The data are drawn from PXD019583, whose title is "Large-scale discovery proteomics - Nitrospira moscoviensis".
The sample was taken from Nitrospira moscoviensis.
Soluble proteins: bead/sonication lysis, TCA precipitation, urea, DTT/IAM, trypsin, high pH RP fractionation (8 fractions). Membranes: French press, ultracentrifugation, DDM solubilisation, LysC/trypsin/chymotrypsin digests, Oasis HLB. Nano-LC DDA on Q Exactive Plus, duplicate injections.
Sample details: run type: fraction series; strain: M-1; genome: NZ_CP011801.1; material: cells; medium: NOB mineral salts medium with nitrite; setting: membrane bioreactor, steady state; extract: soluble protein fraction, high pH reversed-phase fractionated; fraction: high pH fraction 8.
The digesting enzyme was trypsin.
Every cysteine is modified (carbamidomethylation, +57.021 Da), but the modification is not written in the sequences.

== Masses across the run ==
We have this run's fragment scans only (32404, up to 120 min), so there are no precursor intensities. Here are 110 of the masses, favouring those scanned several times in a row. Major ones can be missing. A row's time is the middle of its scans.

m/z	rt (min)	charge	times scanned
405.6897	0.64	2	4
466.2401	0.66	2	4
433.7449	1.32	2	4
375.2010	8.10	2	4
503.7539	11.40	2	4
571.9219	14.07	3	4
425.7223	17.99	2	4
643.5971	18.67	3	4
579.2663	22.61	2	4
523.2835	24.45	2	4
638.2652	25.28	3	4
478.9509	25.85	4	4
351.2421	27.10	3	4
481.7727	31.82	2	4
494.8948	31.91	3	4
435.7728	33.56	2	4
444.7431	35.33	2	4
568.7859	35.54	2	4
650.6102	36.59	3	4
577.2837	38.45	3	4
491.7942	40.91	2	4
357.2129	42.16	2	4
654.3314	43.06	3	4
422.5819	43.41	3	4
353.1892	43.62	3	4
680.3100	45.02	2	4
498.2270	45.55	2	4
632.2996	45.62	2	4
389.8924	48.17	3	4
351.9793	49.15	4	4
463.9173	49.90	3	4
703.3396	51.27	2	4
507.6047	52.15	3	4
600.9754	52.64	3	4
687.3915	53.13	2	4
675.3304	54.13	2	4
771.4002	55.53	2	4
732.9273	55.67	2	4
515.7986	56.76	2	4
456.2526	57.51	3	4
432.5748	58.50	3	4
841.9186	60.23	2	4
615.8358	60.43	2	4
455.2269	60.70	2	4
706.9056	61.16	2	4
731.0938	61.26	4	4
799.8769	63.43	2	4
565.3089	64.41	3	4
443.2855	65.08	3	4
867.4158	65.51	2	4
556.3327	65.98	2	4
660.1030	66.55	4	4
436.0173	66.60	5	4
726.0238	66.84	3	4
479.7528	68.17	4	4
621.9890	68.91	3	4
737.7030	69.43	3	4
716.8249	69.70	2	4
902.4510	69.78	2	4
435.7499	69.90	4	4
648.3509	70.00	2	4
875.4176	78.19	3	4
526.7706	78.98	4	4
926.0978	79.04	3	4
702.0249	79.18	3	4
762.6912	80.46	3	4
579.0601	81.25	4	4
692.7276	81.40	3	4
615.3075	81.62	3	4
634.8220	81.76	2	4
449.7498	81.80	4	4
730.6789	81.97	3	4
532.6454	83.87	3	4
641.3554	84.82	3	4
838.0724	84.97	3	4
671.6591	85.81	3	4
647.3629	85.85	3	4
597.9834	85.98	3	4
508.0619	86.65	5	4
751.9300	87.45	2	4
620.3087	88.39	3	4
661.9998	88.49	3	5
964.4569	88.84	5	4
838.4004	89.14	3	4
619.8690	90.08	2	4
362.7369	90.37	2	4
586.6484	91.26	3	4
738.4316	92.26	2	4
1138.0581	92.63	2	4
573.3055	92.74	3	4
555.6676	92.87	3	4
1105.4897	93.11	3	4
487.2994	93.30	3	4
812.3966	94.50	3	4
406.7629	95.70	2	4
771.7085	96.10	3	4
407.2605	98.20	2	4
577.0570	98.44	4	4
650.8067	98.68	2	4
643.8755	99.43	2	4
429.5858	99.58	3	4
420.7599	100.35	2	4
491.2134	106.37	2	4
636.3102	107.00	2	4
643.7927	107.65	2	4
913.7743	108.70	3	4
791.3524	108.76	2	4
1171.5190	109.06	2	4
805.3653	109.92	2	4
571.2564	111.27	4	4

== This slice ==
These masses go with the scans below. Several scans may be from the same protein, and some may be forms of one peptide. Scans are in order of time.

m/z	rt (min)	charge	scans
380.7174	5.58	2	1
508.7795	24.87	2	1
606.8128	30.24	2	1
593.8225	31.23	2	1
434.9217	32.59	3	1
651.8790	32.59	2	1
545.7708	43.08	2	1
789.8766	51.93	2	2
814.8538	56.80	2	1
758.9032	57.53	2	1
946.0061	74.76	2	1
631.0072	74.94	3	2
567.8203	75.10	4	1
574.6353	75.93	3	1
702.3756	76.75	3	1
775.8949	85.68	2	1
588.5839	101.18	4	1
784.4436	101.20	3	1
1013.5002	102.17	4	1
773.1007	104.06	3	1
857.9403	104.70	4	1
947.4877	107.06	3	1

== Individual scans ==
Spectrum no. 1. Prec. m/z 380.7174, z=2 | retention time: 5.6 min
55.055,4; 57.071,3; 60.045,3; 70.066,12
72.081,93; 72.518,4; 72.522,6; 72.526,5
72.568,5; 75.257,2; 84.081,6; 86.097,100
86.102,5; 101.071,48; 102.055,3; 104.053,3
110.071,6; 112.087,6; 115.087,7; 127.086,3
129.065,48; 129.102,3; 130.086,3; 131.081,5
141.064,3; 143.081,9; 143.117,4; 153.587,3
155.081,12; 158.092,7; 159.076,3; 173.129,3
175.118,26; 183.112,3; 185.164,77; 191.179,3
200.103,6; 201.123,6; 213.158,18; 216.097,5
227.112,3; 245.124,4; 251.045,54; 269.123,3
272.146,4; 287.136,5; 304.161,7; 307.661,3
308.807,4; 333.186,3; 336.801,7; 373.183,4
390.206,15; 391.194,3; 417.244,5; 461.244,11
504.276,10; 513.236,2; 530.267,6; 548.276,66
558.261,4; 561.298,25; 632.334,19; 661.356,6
Peak labels:
y1 +R 175.118
y3 +AS 333.186
y4 +G 390.206
y5 +A 461.244
y6 +S 548.276
y7 +L 661.356
b2 +VL 213.158
y1-17 158.092
y2-17 245.124
y4-17 373.183
y6-18 530.267
a2 185.164
int. SA-28 131.081
int. SA-18 141.064
int. SA 159.076
int. LS-28 173.129
int. LS-18 183.112
int. LS 201.123
int. SAG 216.097
int. SAGA 287.136
immonium S 60.045
immonium V 72.081
immonium L/I 86.097
immonium R-17 112.087
Hits: {"VLSAGASR": "99%"}
Protein: Saccharopine dehydrogenase (NITMOv2_4412, A0A0K2GJI1)
Looks chimeric with: GAAGSLER, 2+, precursor 380.70. Ions: b2 129.065, b3 200.103, y2 304.161, y3 417.244, y4 504.276, y5 561.298, y6 632.334

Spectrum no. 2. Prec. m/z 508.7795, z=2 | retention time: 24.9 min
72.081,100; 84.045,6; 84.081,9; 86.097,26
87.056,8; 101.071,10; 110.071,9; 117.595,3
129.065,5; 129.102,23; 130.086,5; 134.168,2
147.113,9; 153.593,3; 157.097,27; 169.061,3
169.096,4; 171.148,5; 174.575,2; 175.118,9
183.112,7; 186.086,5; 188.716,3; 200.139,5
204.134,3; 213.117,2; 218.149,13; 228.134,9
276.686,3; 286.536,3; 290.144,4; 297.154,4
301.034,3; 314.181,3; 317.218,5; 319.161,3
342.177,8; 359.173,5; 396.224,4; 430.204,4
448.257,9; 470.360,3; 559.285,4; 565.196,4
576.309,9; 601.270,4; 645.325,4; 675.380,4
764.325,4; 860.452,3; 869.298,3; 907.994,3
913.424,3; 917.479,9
Peak labels:
y1 +K 147.113
y2 +A 218.149
y3 +V 317.218
y4 +M 448.257
y5 +Q 576.309
y6 +V 675.380
y8 +AN 860.452
y9 +G 917.479
b2 +VG 157.097
b3 +A 228.134
b4 +N 342.177
y1-17 130.086
y5-17 559.285
a2 129.102
a3 200.139
a4 314.181
int. GA 129.065
int. AN 186.086
int. VQM 359.173
immonium V 72.081
immonium Q-17 84.045
immonium K-17 84.081
immonium N 87.056
immonium Q 101.071
Hits: {"VGANVQMVAK": "99%"}
Protein: UDP-glucose 6-dehydrogenase (udg, A0A0K2GIT0)

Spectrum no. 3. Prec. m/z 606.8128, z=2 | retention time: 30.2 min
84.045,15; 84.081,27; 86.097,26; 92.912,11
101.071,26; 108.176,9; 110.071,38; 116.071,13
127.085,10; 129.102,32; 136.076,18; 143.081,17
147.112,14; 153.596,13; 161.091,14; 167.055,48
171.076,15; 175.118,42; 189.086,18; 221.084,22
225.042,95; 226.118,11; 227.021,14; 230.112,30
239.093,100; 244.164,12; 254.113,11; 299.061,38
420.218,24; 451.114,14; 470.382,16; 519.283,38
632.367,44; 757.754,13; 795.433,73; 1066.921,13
Peak labels:
y1 +R 175.118
y4 +TGS 420.218
y5 +V 519.283
y6 +L 632.367
y7 +Y 795.433
b2 +ST 189.086
b2-18 171.076
a2 161.091
immonium Q-17 84.045
immonium L/I 86.097
immonium Q 101.071
immonium Y 136.076
Hits: {"STTQYLVTGSR": "99%"}
Protein: Uncharacterized protein (NITMOv2_0210, A0A0K2G711)

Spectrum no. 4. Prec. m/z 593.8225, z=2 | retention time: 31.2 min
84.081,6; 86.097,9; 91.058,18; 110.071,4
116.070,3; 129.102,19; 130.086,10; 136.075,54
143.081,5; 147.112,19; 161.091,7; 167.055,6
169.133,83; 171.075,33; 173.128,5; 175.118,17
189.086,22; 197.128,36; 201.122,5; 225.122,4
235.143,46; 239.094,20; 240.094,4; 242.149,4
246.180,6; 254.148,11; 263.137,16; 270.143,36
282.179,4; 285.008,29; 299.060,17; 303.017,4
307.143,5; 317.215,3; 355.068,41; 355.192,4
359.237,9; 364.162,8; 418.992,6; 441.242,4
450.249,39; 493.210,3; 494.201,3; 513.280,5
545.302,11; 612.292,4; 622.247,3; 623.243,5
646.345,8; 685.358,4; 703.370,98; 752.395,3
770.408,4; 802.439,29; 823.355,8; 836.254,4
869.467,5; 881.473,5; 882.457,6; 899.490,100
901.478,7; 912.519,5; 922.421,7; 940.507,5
Peak labels:
y1 +R 175.118
y3 +AI 359.237
y5 +GE 545.302
y6 +T 646.345
y7 +G 703.370
y8 +V 802.439
y9 +P 899.490
y9(2+) 450.249
b2 +ST 189.086
y7-18 685.358
y9-18 881.473
y9-17 882.457
y9-18(2+) 441.242
b2-18 171.075
b3-18 270.143
a2 161.091
int. VP-28 169.133
int. TV-28 173.128
int. VP 197.128
int. TV 201.122
int. PVG 254.148
immonium L/I 86.097
Hits: {"STVPVGTGEAIR": "99%"}
Protein: UDP-glucose 6-dehydrogenase (udg, A0A0K2GIT0)

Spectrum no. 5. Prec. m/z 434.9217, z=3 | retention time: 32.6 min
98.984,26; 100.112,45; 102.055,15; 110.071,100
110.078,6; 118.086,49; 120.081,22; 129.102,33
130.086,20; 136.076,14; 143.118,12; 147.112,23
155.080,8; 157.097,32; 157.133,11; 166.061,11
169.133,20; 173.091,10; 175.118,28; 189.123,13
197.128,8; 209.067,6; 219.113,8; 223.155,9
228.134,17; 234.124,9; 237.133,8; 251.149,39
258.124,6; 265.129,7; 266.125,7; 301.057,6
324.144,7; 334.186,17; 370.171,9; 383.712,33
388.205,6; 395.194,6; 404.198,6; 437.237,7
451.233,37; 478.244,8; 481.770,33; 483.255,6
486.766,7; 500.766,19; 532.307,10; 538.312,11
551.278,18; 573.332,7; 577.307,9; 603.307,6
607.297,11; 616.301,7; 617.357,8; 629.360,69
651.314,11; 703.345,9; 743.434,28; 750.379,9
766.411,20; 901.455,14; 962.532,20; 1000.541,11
Peak labels:
y1 +K 147.112
y5 532.307
y6 +P 629.360
y7 +H 766.411
y7(2+) 383.712
y9 +PV 962.532
y9(2+) 481.770
y10(2+) +L 538.312
b2 +VG 157.097
b3 +A 228.134
b10(2+) 486.766
y1-17 130.086
b10-17(2+) 478.244
a2 129.102
int. PVH 334.186
int. PSNA 370.171
int. PSNAL 483.255
immonium H 110.071
Hits: {"VGALPVHPSNALK": "99%"}
Protein: Saccharopine dehydrogenase (NITMOv2_4412, A0A0K2GJI1)

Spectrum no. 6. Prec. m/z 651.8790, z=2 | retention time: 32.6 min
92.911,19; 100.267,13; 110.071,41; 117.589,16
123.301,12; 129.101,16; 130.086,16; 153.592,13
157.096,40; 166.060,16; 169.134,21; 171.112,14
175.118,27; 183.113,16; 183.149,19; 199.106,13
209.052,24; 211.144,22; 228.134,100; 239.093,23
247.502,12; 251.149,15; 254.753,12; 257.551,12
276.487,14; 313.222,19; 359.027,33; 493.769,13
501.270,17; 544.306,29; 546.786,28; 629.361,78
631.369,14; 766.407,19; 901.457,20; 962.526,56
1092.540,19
The same neutral mass as scan 5, in a different charge state and at about the same time. Shared peaks include scan 5's b2, b3, y6, y7 and y9.
Peak labels:
y6 629.361
y7 +H 766.407
y9 +PV 962.526
b2 +VG 157.096
b3 +A 228.134
y1-17 130.086
y3-18 313.222
a2 129.101
int. LP-28 183.149
int. LP 211.144
immonium H 110.071
Hits: {"VGALPVHPSNALK": "90%"}
Protein: Saccharopine dehydrogenase (NITMOv2_4412, A0A0K2GJI1)

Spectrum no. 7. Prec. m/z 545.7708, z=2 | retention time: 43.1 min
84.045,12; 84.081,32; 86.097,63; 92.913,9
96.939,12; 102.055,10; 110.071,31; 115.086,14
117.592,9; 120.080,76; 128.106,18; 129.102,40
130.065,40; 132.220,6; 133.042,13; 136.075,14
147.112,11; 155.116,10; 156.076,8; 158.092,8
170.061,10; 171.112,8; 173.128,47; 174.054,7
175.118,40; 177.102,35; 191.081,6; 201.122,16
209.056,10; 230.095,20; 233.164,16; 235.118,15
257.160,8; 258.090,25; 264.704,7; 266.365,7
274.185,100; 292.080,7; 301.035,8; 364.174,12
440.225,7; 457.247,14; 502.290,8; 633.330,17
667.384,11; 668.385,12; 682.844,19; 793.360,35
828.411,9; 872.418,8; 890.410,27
Peak labels:
y1 +R 175.118
y2 +V 274.185
y4 +LD 502.290
y5 +M 633.330
y6 +C 793.360
y7 +P 890.410
b2 +VT 201.122
y1-17 158.092
y2-17 257.160
y7-18 872.418
a2 173.128
immonium L/I 86.097
immonium C(cam) 133.042
Hits: {"VTPCMLDVR": "99%"}
Protein: Saccharopine dehydrogenase (NITMOv2_4412, A0A0K2GJI1)

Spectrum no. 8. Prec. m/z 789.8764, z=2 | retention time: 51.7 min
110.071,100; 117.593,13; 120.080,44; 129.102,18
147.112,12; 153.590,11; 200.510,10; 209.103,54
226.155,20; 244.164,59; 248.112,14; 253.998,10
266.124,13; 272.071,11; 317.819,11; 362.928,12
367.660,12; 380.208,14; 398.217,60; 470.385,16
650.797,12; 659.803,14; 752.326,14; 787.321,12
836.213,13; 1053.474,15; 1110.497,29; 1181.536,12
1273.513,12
Peak labels:
y1 +K 147.112
y2 +P 244.164
y10 1053.474
y11 +G 1110.497
y12 +A 1181.536
y13(2+) +H 659.803
b3 +FLH 398.217
y1-18 129.102
y2-18 226.155
y13-18(2+) 650.797
b3-18 380.208
int. HA 209.103
int. HAG 266.124
immonium H 110.071
immonium F 120.080
Hits: {"FLHAGPGFGGSCFPK": "99%"}
Protein: UDP-glucose 6-dehydrogenase (udg, A0A0K2GIT0)

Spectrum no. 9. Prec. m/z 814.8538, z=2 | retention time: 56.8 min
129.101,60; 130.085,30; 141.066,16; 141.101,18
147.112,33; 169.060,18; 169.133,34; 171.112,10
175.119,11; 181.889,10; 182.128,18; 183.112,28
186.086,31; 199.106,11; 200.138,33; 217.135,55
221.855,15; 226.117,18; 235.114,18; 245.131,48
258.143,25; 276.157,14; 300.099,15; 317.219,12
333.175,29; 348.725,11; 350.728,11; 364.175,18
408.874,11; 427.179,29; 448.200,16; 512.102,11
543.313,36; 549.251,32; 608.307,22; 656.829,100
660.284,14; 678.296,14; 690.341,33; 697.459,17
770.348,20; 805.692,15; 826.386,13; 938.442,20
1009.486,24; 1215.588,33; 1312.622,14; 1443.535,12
Peak labels:
y1 +K 147.112
y2 +E 276.157
y4 +GD 448.200
y5 +T 549.251
y6 +E 678.296
y8 +LF 938.442
y9 +A 1009.486
b2 +AN 186.086
y1-18 129.101
y1-17 130.085
y2-18 258.143
y6-18 660.284
y14-18(2+) 770.348
b2-17 169.060
b3-17 300.099
Hits: {"ANMDTSALFETGDEK": "99%"}
Protein: Uncharacterized protein (NITMOv2_0210, A0A0K2G711)

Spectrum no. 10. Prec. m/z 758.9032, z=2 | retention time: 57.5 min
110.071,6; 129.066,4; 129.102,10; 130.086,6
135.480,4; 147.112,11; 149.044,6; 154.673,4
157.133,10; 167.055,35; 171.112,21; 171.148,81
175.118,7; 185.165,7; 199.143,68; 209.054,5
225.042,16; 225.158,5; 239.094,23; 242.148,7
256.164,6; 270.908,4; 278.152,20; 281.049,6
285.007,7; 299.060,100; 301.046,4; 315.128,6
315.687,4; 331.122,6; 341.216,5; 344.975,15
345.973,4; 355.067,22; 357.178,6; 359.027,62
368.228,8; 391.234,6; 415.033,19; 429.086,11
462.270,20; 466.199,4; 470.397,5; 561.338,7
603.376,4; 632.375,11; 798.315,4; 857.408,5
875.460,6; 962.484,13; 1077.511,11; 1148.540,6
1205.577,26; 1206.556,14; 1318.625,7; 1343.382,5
Peak labels:
y1 +K 147.112
y2 +M 278.152
y3 +I 391.234
y4 +A 462.270
y5 +V 561.338
y6 +A 632.375
y8 +DQ 875.460
y9 +S 962.484
y10 +D 1077.511
y11 +A 1148.540
y12 +G 1205.577
b2 +VV 199.143
y1-18 129.102
y1-17 130.086
a2 171.148
int. IGA 242.148
int. DQA 315.128
int. SDQ 331.122
int. VIGA 341.216
Hits: {"VVIGADSDQAVAIMK": "99%"}
Protein: UDP-glucose 6-dehydrogenase (udg, A0A0K2GIT0)

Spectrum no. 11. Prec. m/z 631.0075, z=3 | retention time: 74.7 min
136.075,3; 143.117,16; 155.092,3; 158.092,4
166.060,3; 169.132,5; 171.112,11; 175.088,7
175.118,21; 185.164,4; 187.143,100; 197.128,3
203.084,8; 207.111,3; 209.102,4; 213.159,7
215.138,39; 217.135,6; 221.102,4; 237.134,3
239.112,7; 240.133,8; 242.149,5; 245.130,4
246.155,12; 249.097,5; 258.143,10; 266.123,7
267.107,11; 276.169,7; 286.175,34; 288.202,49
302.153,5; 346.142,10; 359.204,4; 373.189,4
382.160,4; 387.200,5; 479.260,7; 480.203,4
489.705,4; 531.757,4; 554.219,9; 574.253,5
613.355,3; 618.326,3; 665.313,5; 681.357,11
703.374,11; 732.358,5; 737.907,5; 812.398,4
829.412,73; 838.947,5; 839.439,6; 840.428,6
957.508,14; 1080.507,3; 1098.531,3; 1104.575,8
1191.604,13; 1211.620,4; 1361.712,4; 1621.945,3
Peak labels:
y1 +R 175.118
y2 +L 288.202
y6 732.358
y7 +P 829.412
y8 +K 957.508
y8(2+) 479.260
y9 +F 1104.575
y10 +S 1191.604
y12 +GL 1361.712
y12(2+) 681.357
y13(2+) +L 737.907
y15(2+) +AM 838.947
b2 +TL 215.138
b3 +A 286.175
y1-17 158.092
b2-18 197.128
a2 187.143
int. LG-28 143.117
int. LG 171.112
int. AM-28 175.088
int. AM 203.084
int. ML-28 217.135
int. GLS-18 240.133
int. ML 245.130
int. GLS 258.143
int. FK 276.169
int. MLG 302.153
int. AMLG 373.189
Hits: {"TLAMLGLSFKPNTNDLR": "99%"}
Protein: UDP-glucose 6-dehydrogenase (udg, A0A0K2GIT0)

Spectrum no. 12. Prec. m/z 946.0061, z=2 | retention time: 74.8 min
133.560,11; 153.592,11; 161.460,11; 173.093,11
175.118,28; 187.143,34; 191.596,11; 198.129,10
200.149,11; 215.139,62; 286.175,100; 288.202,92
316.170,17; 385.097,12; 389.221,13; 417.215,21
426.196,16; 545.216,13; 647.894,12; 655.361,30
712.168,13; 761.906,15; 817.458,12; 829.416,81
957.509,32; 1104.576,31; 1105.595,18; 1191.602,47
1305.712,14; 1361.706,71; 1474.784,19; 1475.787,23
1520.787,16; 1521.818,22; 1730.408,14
Same neutral mass as scan 11, in a different charge state and at about the same time. Recurring here: that scan's b3, y1, y2, y7, y8, y9, y10 and y12.
Peak labels:
y1 +R 175.118
y2 +L 288.202
y7 829.416
y8 +K 957.509
y9 +F 1104.576
y10 +S 1191.602
y12 +GL 1361.706
y13 +L 1474.784
b2 +TL 215.139
b3 +A 286.175
b4 +M 417.215
a2 187.143
a4 389.221
int. LAM 316.170
y13 M+1 1475.787
Hits: {"TLAMLGLSFKPNTNDLR": "99%"}
Protein: UDP-glucose 6-dehydrogenase (udg, A0A0K2GIT0)

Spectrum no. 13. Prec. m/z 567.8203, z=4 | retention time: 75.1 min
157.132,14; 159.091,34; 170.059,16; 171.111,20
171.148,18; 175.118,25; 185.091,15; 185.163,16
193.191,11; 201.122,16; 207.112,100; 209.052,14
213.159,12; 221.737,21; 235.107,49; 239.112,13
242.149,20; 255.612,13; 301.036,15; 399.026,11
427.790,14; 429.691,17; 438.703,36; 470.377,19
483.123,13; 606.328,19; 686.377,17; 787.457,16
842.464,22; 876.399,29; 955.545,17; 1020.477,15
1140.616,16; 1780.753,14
Peak labels:
y1 +R 175.118
y5 606.328
y7 +HV 842.464
y8 +L 955.545
y10 +GQ 1140.616
b2 +SF 235.107
a2 207.112
int. LAG 242.149
Hits: {"SFLAGLKPSVQGQLHVFQVGR": "90%"}
Protein: 6-phosphogluconolactonase (NITMOv2_0099, A0A0K2GJN2)

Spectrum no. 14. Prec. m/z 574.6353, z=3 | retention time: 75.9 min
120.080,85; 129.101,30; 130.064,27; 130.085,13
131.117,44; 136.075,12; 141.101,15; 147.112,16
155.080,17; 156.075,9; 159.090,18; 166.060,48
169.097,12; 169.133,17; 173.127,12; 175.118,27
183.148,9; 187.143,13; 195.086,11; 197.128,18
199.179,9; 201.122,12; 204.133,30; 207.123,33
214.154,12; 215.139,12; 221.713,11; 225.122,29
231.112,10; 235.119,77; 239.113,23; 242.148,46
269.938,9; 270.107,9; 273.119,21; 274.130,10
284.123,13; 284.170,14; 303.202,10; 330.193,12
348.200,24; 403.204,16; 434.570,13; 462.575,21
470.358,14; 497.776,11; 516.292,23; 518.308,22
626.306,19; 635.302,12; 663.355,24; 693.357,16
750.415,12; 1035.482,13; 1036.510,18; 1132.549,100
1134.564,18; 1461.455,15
Peak labels:
y1 +R 175.118
y3 +NN 403.204
y4 +I 516.292
y5 +F 663.355
y8 +GEW 1035.482
y9 +P 1132.549
y10(2+) +H 635.302
b2 +LQ 242.148
y10-18(2+) 626.306
b2-17 225.122
a2 214.154
int. PGE 284.123
int. LPH 348.200
immonium F 120.080
immonium W 159.090
Hits: {"LQLPHPGEWFINNR isolated at M+1": "99%"}
Protein: 6-phosphogluconolactonase (NITMOv2_0099, A0A0K2GJN2)

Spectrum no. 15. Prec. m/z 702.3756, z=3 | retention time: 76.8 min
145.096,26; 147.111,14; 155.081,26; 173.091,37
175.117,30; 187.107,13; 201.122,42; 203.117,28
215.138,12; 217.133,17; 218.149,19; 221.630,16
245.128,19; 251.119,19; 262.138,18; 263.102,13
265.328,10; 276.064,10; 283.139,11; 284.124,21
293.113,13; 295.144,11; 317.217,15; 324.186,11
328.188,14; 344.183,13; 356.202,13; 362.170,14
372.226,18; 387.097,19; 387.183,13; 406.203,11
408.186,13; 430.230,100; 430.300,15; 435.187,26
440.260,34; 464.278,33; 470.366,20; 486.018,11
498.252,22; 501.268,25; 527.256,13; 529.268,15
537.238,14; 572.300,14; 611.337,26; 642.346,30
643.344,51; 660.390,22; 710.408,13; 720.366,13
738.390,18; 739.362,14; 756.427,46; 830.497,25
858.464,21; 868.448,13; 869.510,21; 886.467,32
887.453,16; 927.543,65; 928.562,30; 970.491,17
Peak labels:
y1 +K 147.111
y2 +A 218.149
y3 +V 317.217
y4 +L 430.300
y6 +TE 660.390
y8 +GI 830.497
y9 +P 927.543
y9(2+) 464.278
b6 642.346
b8 +PF 886.467
y2-17 201.122
b8-18 868.448
a2 215.138
a8 858.464
int. EPG 284.124
int. ITE 344.183
int. PGITE 498.252
int. PGITEL 611.337
Hits: {"LEKGDVPFYEPGITELVAK": "99%"}
Protein: UDP-glucose 6-dehydrogenase (udg, A0A0K2GIT0)

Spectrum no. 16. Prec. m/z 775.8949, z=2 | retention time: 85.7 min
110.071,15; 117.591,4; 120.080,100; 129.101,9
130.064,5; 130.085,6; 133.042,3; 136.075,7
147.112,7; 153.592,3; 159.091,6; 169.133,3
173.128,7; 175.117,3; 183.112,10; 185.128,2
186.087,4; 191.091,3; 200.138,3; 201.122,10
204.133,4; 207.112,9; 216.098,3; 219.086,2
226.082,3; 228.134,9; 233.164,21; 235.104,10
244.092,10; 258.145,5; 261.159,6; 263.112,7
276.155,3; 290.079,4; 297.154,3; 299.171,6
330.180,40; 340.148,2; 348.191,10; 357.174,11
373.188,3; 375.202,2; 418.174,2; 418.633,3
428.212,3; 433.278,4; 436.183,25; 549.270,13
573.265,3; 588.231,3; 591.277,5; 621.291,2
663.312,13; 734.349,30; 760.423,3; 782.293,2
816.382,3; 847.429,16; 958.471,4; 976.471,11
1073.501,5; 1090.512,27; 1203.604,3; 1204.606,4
Peak labels:
y1 +K 147.112
y2 +E 276.155
y3 +C 436.183
y4 +L 549.270
y5 +N 663.312
y6 +A 734.349
y7 +I 847.429
y8 +E 976.471
y9 +N 1090.512
y10 +I 1203.604
b2 +IS 201.122
b3 +F 348.191
y1-18 129.101
y1-17 130.085
y2-18 258.145
y3-18 418.174
y8-18 958.471
y9-17 1073.501
b2-18 183.112
b3-18 330.180
a2 173.128
int. IA 185.128
int. AN 186.087
int. IN-28 200.138
int. SF-28 207.112
int. NE-28 216.098
int. NE-18 226.082
int. IN 228.134
int. FI-28 233.164
int. SF 235.104
int. NE 244.092
int. FI 261.159
int. CE 290.079
int. IAN 299.171
int. INE 357.174
int. FIN 375.202
int. NEIA 428.212
immonium F 120.080
immonium C(cam) 133.042
y10 M+1 1204.606
Hits: {"ISFINEIANLCEK": "99%"}
Protein: UDP-glucose 6-dehydrogenase (udg, A0A0K2GIT0)

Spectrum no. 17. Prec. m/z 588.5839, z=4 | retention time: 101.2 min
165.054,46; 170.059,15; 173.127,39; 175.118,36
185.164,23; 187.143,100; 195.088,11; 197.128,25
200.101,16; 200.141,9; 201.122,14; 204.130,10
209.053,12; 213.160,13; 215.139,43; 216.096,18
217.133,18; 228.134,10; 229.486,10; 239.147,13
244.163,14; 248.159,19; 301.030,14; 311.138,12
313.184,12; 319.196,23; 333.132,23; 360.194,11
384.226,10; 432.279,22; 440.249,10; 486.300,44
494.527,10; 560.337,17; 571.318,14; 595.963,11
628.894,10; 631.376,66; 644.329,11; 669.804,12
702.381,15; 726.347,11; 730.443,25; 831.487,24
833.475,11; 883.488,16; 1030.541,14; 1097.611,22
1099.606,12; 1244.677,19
Peak labels:
y2 +TK 248.159
y3 +A 319.196
y4 +L 432.279
y5 +Q 560.337
y6 +A 631.376
y7 +V 730.443
y8 +T 831.487
b2 +TL 215.139
b10 1097.611
b11 +F 1244.677
b2-18 197.128
a2 187.143
int. KPS 313.184
Hits: {"TLSQLKPSLEFYLTVAQLATK": "99%"}
Protein: Uncharacterized protein (NITMOv2_0210, A0A0K2G711)

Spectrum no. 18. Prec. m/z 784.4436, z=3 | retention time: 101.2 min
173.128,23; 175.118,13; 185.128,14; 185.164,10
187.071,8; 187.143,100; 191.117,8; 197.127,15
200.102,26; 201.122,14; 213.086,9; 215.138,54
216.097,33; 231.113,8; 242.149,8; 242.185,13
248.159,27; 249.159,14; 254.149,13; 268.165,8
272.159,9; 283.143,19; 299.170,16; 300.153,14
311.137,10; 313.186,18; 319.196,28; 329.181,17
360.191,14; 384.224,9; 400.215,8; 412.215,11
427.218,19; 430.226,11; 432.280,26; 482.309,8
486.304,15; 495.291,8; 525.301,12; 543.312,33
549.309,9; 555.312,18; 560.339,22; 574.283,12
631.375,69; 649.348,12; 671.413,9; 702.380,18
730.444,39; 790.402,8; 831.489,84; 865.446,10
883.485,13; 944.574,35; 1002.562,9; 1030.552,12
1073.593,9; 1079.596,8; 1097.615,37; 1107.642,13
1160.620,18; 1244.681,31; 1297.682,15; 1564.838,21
Same neutral mass as scan 17, in a different charge state and at about the same time. Recurring here: scan 17's b11, y2, y3, y4, y5, y6, y7 and y8.
Peak labels:
y2 +TK 248.159
y3 +A 319.196
y4 +L 432.280
y5 +Q 560.339
y6 +A 631.375
y7 +V 730.444
y8 +T 831.489
y9 +L 944.574
y10 +Y 1107.642
b2 +TL 215.138
b4 +SQ 430.226
b5 +L 543.312
b10 1097.615
b10(2+) 549.309
b11 +F 1244.681
y5-17(2+) 272.159
b2-18 197.127
b4-18 412.215
b5-18 525.301
b10-18 1079.596
a2 187.143
int. LS-28 173.128
int. LA 185.128
int. AQ 200.102
int. LS 201.122
int. SQ 216.097
int. QL 242.149
int. LK 242.185
int. FY-28 283.143
int. VAQ 299.170
int. FY 311.137
int. KPS 313.186
int. LSQ 329.181
int. AQLA 384.224
int. TVAQ 400.215
int. PSLE 427.218
int. PSLEF 574.283
Hits: {"TLSQLKPSLEFYLTVAQLATK": "99%"}
Protein: Uncharacterized protein (NITMOv2_0210, A0A0K2G711)

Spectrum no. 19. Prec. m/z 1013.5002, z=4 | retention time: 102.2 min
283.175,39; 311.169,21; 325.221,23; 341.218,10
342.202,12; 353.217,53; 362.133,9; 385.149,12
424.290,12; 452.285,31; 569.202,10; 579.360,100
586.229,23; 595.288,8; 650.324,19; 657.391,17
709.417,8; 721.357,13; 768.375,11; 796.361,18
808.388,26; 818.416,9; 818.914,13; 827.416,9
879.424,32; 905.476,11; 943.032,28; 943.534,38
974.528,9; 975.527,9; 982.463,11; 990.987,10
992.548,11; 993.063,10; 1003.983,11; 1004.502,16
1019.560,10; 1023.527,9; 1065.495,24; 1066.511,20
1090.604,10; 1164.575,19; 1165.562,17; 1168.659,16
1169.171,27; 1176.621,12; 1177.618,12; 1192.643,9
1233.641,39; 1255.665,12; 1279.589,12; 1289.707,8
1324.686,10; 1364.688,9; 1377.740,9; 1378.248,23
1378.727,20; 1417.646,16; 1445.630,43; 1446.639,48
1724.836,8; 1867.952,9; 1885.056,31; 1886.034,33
Peak labels:
y6 650.324
y7 +A 721.357
y8 +S 808.388
y9 +A 879.424
y10 +W 1065.495
y11 +V 1164.575
y13 +TV 1364.688
b3 +IVQ 341.218
b10 1019.560
b11 +A 1090.604
b12 +S 1177.618
b13 +F 1324.686
b16(2+) +NNT 827.416
y33-18(2+) 1724.836
b15-17(2+) 768.375
b16-18(2+) 818.416
b16-17(2+) 818.914
Hits: {"IVQSGVAHVQASFNNTIVTITDMSGN[Deamidated]TVVWASAGNQGFK isolated at M+1": "40%", "IVQSGVAHVQASFNNTIVTITDMSGNTVVWASAGNQGFK isolated at M+2": "20%", "IVQSGVAHVQASFNN[Deamidated]TIVTITDMSGNTVVWASAGNQGFK isolated at M+1": "15%", "IVQSGVAHVQASFN[Deamidated]NTIVTITDMSGNTVVWASAGNQGFK isolated at M+1": "15%"}
Deamidation and a 13C precursor both add about 1 Da.
Protein: Small ribosomal subunit protein uS11 (rpsK, A0A0K2G9W5)

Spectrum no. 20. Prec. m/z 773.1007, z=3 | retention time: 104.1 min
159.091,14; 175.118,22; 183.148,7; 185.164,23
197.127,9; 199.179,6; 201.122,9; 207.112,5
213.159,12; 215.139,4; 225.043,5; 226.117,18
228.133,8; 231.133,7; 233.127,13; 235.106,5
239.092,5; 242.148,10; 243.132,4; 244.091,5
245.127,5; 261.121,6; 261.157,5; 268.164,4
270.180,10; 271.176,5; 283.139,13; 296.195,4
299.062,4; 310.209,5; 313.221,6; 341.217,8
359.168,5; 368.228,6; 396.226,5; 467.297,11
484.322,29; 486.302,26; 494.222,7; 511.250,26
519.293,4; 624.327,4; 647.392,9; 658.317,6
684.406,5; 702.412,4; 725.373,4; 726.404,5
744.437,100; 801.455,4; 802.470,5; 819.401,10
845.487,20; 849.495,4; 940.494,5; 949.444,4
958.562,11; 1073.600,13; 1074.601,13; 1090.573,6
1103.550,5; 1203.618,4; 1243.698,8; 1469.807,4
Peak labels:
y1 +R 175.118
y4 +PVL 484.322
y5 +Y 647.392
y6 +P 744.437
y7 +T 845.487
y8 +L 958.562
y9 +D 1073.600
y11 +GL 1243.698
b2 +LV 213.159
b3 +G 270.180
b4 +A 341.217
b7 +LFT 702.412
b10 +FPQ 1074.601
y2-17 271.176
y4-17 467.297
y13-17(2+) 726.404
b7-18 684.406
a2 185.164
a4 313.221
int. PV 197.127
int. LT 215.139
int. PQ 226.117
int. VGA 228.133
int. PY-28 233.127
int. GAL 242.148
int. FP 245.127
int. PY 261.121
int. LF 261.157
int. PQG 283.139
int. PVL 310.209
int. PQGLD 511.250
Hits: {"LVGALFTFPQGLDLTPYPVLR": "99%"}
Protein: Uncharacterized protein (NITMOv2_0210, A0A0K2G711)

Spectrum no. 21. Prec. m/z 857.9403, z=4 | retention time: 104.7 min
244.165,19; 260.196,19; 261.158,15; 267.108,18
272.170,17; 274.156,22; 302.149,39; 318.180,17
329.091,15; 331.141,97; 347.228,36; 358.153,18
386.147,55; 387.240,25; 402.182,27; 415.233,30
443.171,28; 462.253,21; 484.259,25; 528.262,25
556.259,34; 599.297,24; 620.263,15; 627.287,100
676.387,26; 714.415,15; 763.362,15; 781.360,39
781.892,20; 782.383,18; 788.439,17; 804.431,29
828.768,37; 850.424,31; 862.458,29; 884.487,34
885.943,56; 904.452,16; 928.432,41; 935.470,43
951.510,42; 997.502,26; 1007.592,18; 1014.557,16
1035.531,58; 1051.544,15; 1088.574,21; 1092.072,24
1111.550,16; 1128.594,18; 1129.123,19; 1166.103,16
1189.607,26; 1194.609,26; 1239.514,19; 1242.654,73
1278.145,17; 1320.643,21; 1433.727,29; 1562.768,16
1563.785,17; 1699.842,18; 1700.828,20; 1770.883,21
Peak labels:
y3 +TVK 347.228
y4 +D 462.253
y6 +TI 676.387
y7 +Q 804.431
y8 +F 951.510
y9 +H 1088.574
y10 +T 1189.607
y11 +M 1320.643
y12 +L 1433.727
y13 +E 1562.768
y13(2+) 781.892
y14 +H 1699.842
y14(2+) 850.424
y15 +A 1770.883
y15(2+) 885.943
y16(2+) +V 935.470
y18(2+) +SI 1035.531
y19(2+) +I 1092.072
y22(2+) +PGF 1242.654
y22(3+) 828.768
y23(2+) +A 1278.145
b3 +AFV 318.180
b4 +P 415.233
b21-17(2+) 1111.550
a4 387.240
int. FI 261.158
int. HE 267.108
int. PGF 302.149
int. CGL 331.141
int. PQC 386.147
int. CGLA 402.182
int. PQCG 443.171
int. PQCGLA 627.287
Hits: {"AFVPQCGLAPGFISIVAHELMTHFQTIDTVK isolated at M+1": "98%"}
Protein: Saccharopine dehydrogenase (NITMOv2_4412, A0A0K2GJI1)

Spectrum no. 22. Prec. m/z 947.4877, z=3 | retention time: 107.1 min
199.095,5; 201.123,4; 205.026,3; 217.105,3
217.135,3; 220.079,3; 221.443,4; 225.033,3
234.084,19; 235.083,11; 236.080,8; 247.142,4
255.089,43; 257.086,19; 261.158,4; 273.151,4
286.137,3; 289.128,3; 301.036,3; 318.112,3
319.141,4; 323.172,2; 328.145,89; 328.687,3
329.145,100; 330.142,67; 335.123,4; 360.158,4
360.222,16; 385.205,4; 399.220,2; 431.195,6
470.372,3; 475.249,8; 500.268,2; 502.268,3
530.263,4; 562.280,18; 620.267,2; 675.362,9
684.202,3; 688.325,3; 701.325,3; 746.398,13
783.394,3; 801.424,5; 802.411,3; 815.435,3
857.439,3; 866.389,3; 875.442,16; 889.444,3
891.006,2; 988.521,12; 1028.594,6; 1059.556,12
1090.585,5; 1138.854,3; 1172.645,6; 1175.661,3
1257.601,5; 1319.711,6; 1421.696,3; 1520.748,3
Peak labels:
y4 360.222
y5 +D 475.249
y6 +S 562.280
y7 +L 675.362
y8 +A 746.398
y9 +E 875.442
y10 +I 988.521
y11 +A 1059.556
y12 +L 1172.645
y13 +F 1319.711
b3 +LMD 360.158
b4 +A 431.195
b5 +V 530.263
b7 +TG 688.325
b8 +L 801.424
b14 1257.601
y9-18 857.439
b8-18 783.394
a2 217.135
a5 502.268
int. DAV 286.137
int. MDA 318.112
int. DGGV 329.145
int. AIEA 385.205
Hits: {"LMDAVTGLSGSGPAYVFLAIEALSDGGVK isolated at M+2": "99%"}
Protein: Pyrroline-5-carboxylate reductase (proC, A0A0K2G8X8)

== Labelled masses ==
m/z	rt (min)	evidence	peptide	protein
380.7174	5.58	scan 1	VLSAGASR	Saccharopine dehydrogenase (A0A0K2GJI1)
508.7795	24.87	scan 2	VGANVQMVAK	udg
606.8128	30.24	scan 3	STTQYLVTGSR	Uncharacterized protein (A0A0K2G711)
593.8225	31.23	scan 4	STVPVGTGEAIR	udg
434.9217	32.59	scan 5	VGALPVHPSNALK	Saccharopine dehydrogenase (A0A0K2GJI1)
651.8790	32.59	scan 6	VGALPVHPSNALK	Saccharopine dehydrogenase (A0A0K2GJI1)
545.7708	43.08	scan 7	VTPCMLDVR	Saccharopine dehydrogenase (A0A0K2GJI1)
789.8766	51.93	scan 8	FLHAGPGFGGSCFPK	udg
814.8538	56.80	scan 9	ANMDTSALFETGDEK	Uncharacterized protein (A0A0K2G711)
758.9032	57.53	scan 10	VVIGADSDQAVAIMK	udg
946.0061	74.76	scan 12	TLAMLGLSFKPNTNDLR	udg
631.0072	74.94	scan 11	TLAMLGLSFKPNTNDLR	udg
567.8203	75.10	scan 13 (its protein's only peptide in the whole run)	SFLAGLKPSVQGQLHVFQVGR	6-phosphogluconolactonase (A0A0K2GJN2) (rests on one peptide)
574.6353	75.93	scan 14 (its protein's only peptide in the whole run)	LQLPHPGEWFINNR isolated at M+1	6-phosphogluconolactonase (A0A0K2GJN2) (rests on one peptide)
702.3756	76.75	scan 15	LEKGDVPFYEPGITELVAK	udg
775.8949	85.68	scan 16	ISFINEIANLCEK	udg
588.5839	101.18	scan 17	TLSQLKPSLEFYLTVAQLATK	Uncharacterized protein (A0A0K2G711)
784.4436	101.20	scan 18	TLSQLKPSLEFYLTVAQLATK	Uncharacterized protein (A0A0K2G711)
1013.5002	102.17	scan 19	IVQSGVAHVQASFNNTIVTITDMSGN[Deamidated]TVVWASAGNQGFK isolated at M+1 (uncertain)	rpsK
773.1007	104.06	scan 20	LVGALFTFPQGLDLTPYPVLR	Uncharacterized protein (A0A0K2G711)
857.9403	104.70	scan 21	AFVPQCGLAPGFISIVAHELMTHFQTIDTVK isolated at M+1	Saccharopine dehydrogenase (A0A0K2GJI1)
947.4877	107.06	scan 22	LMDAVTGLSGSGPAYVFLAIEALSDGGVK isolated at M+2	proC

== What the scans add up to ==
- Scans 1, 5, 6, 7 and 21: 4 peptides of Saccharopine dehydrogenase (NITMOv2_4412, A0A0K2GJI1). These scans cover residues 50-58, 113-151 and 154-166 of its 362 residues.
- Scans 2, 4, 8, 10, 11, 12, 15 and 16: 7 peptides of UDP-glucose 6-dehydrogenase (udg, A0A0K2GIT0). These scans cover residues 39-57, 120-131, 168-182, 218-240, 252-266 and 314-330 of its 438 residues.
- Scans 3, 9, 17, 18 and 20: 4 peptides of Uncharacterized protein (NITMOv2_0210, A0A0K2G711). These scans cover residues 97-117 and 119-165 of its 381 residues.
- Scans 13 and 14: 2 peptides of 6-phosphogluconolactonase (NITMOv2_0099, A0A0K2GJN2). These scans cover residues 199-219 and 345-358 of its 439 residues.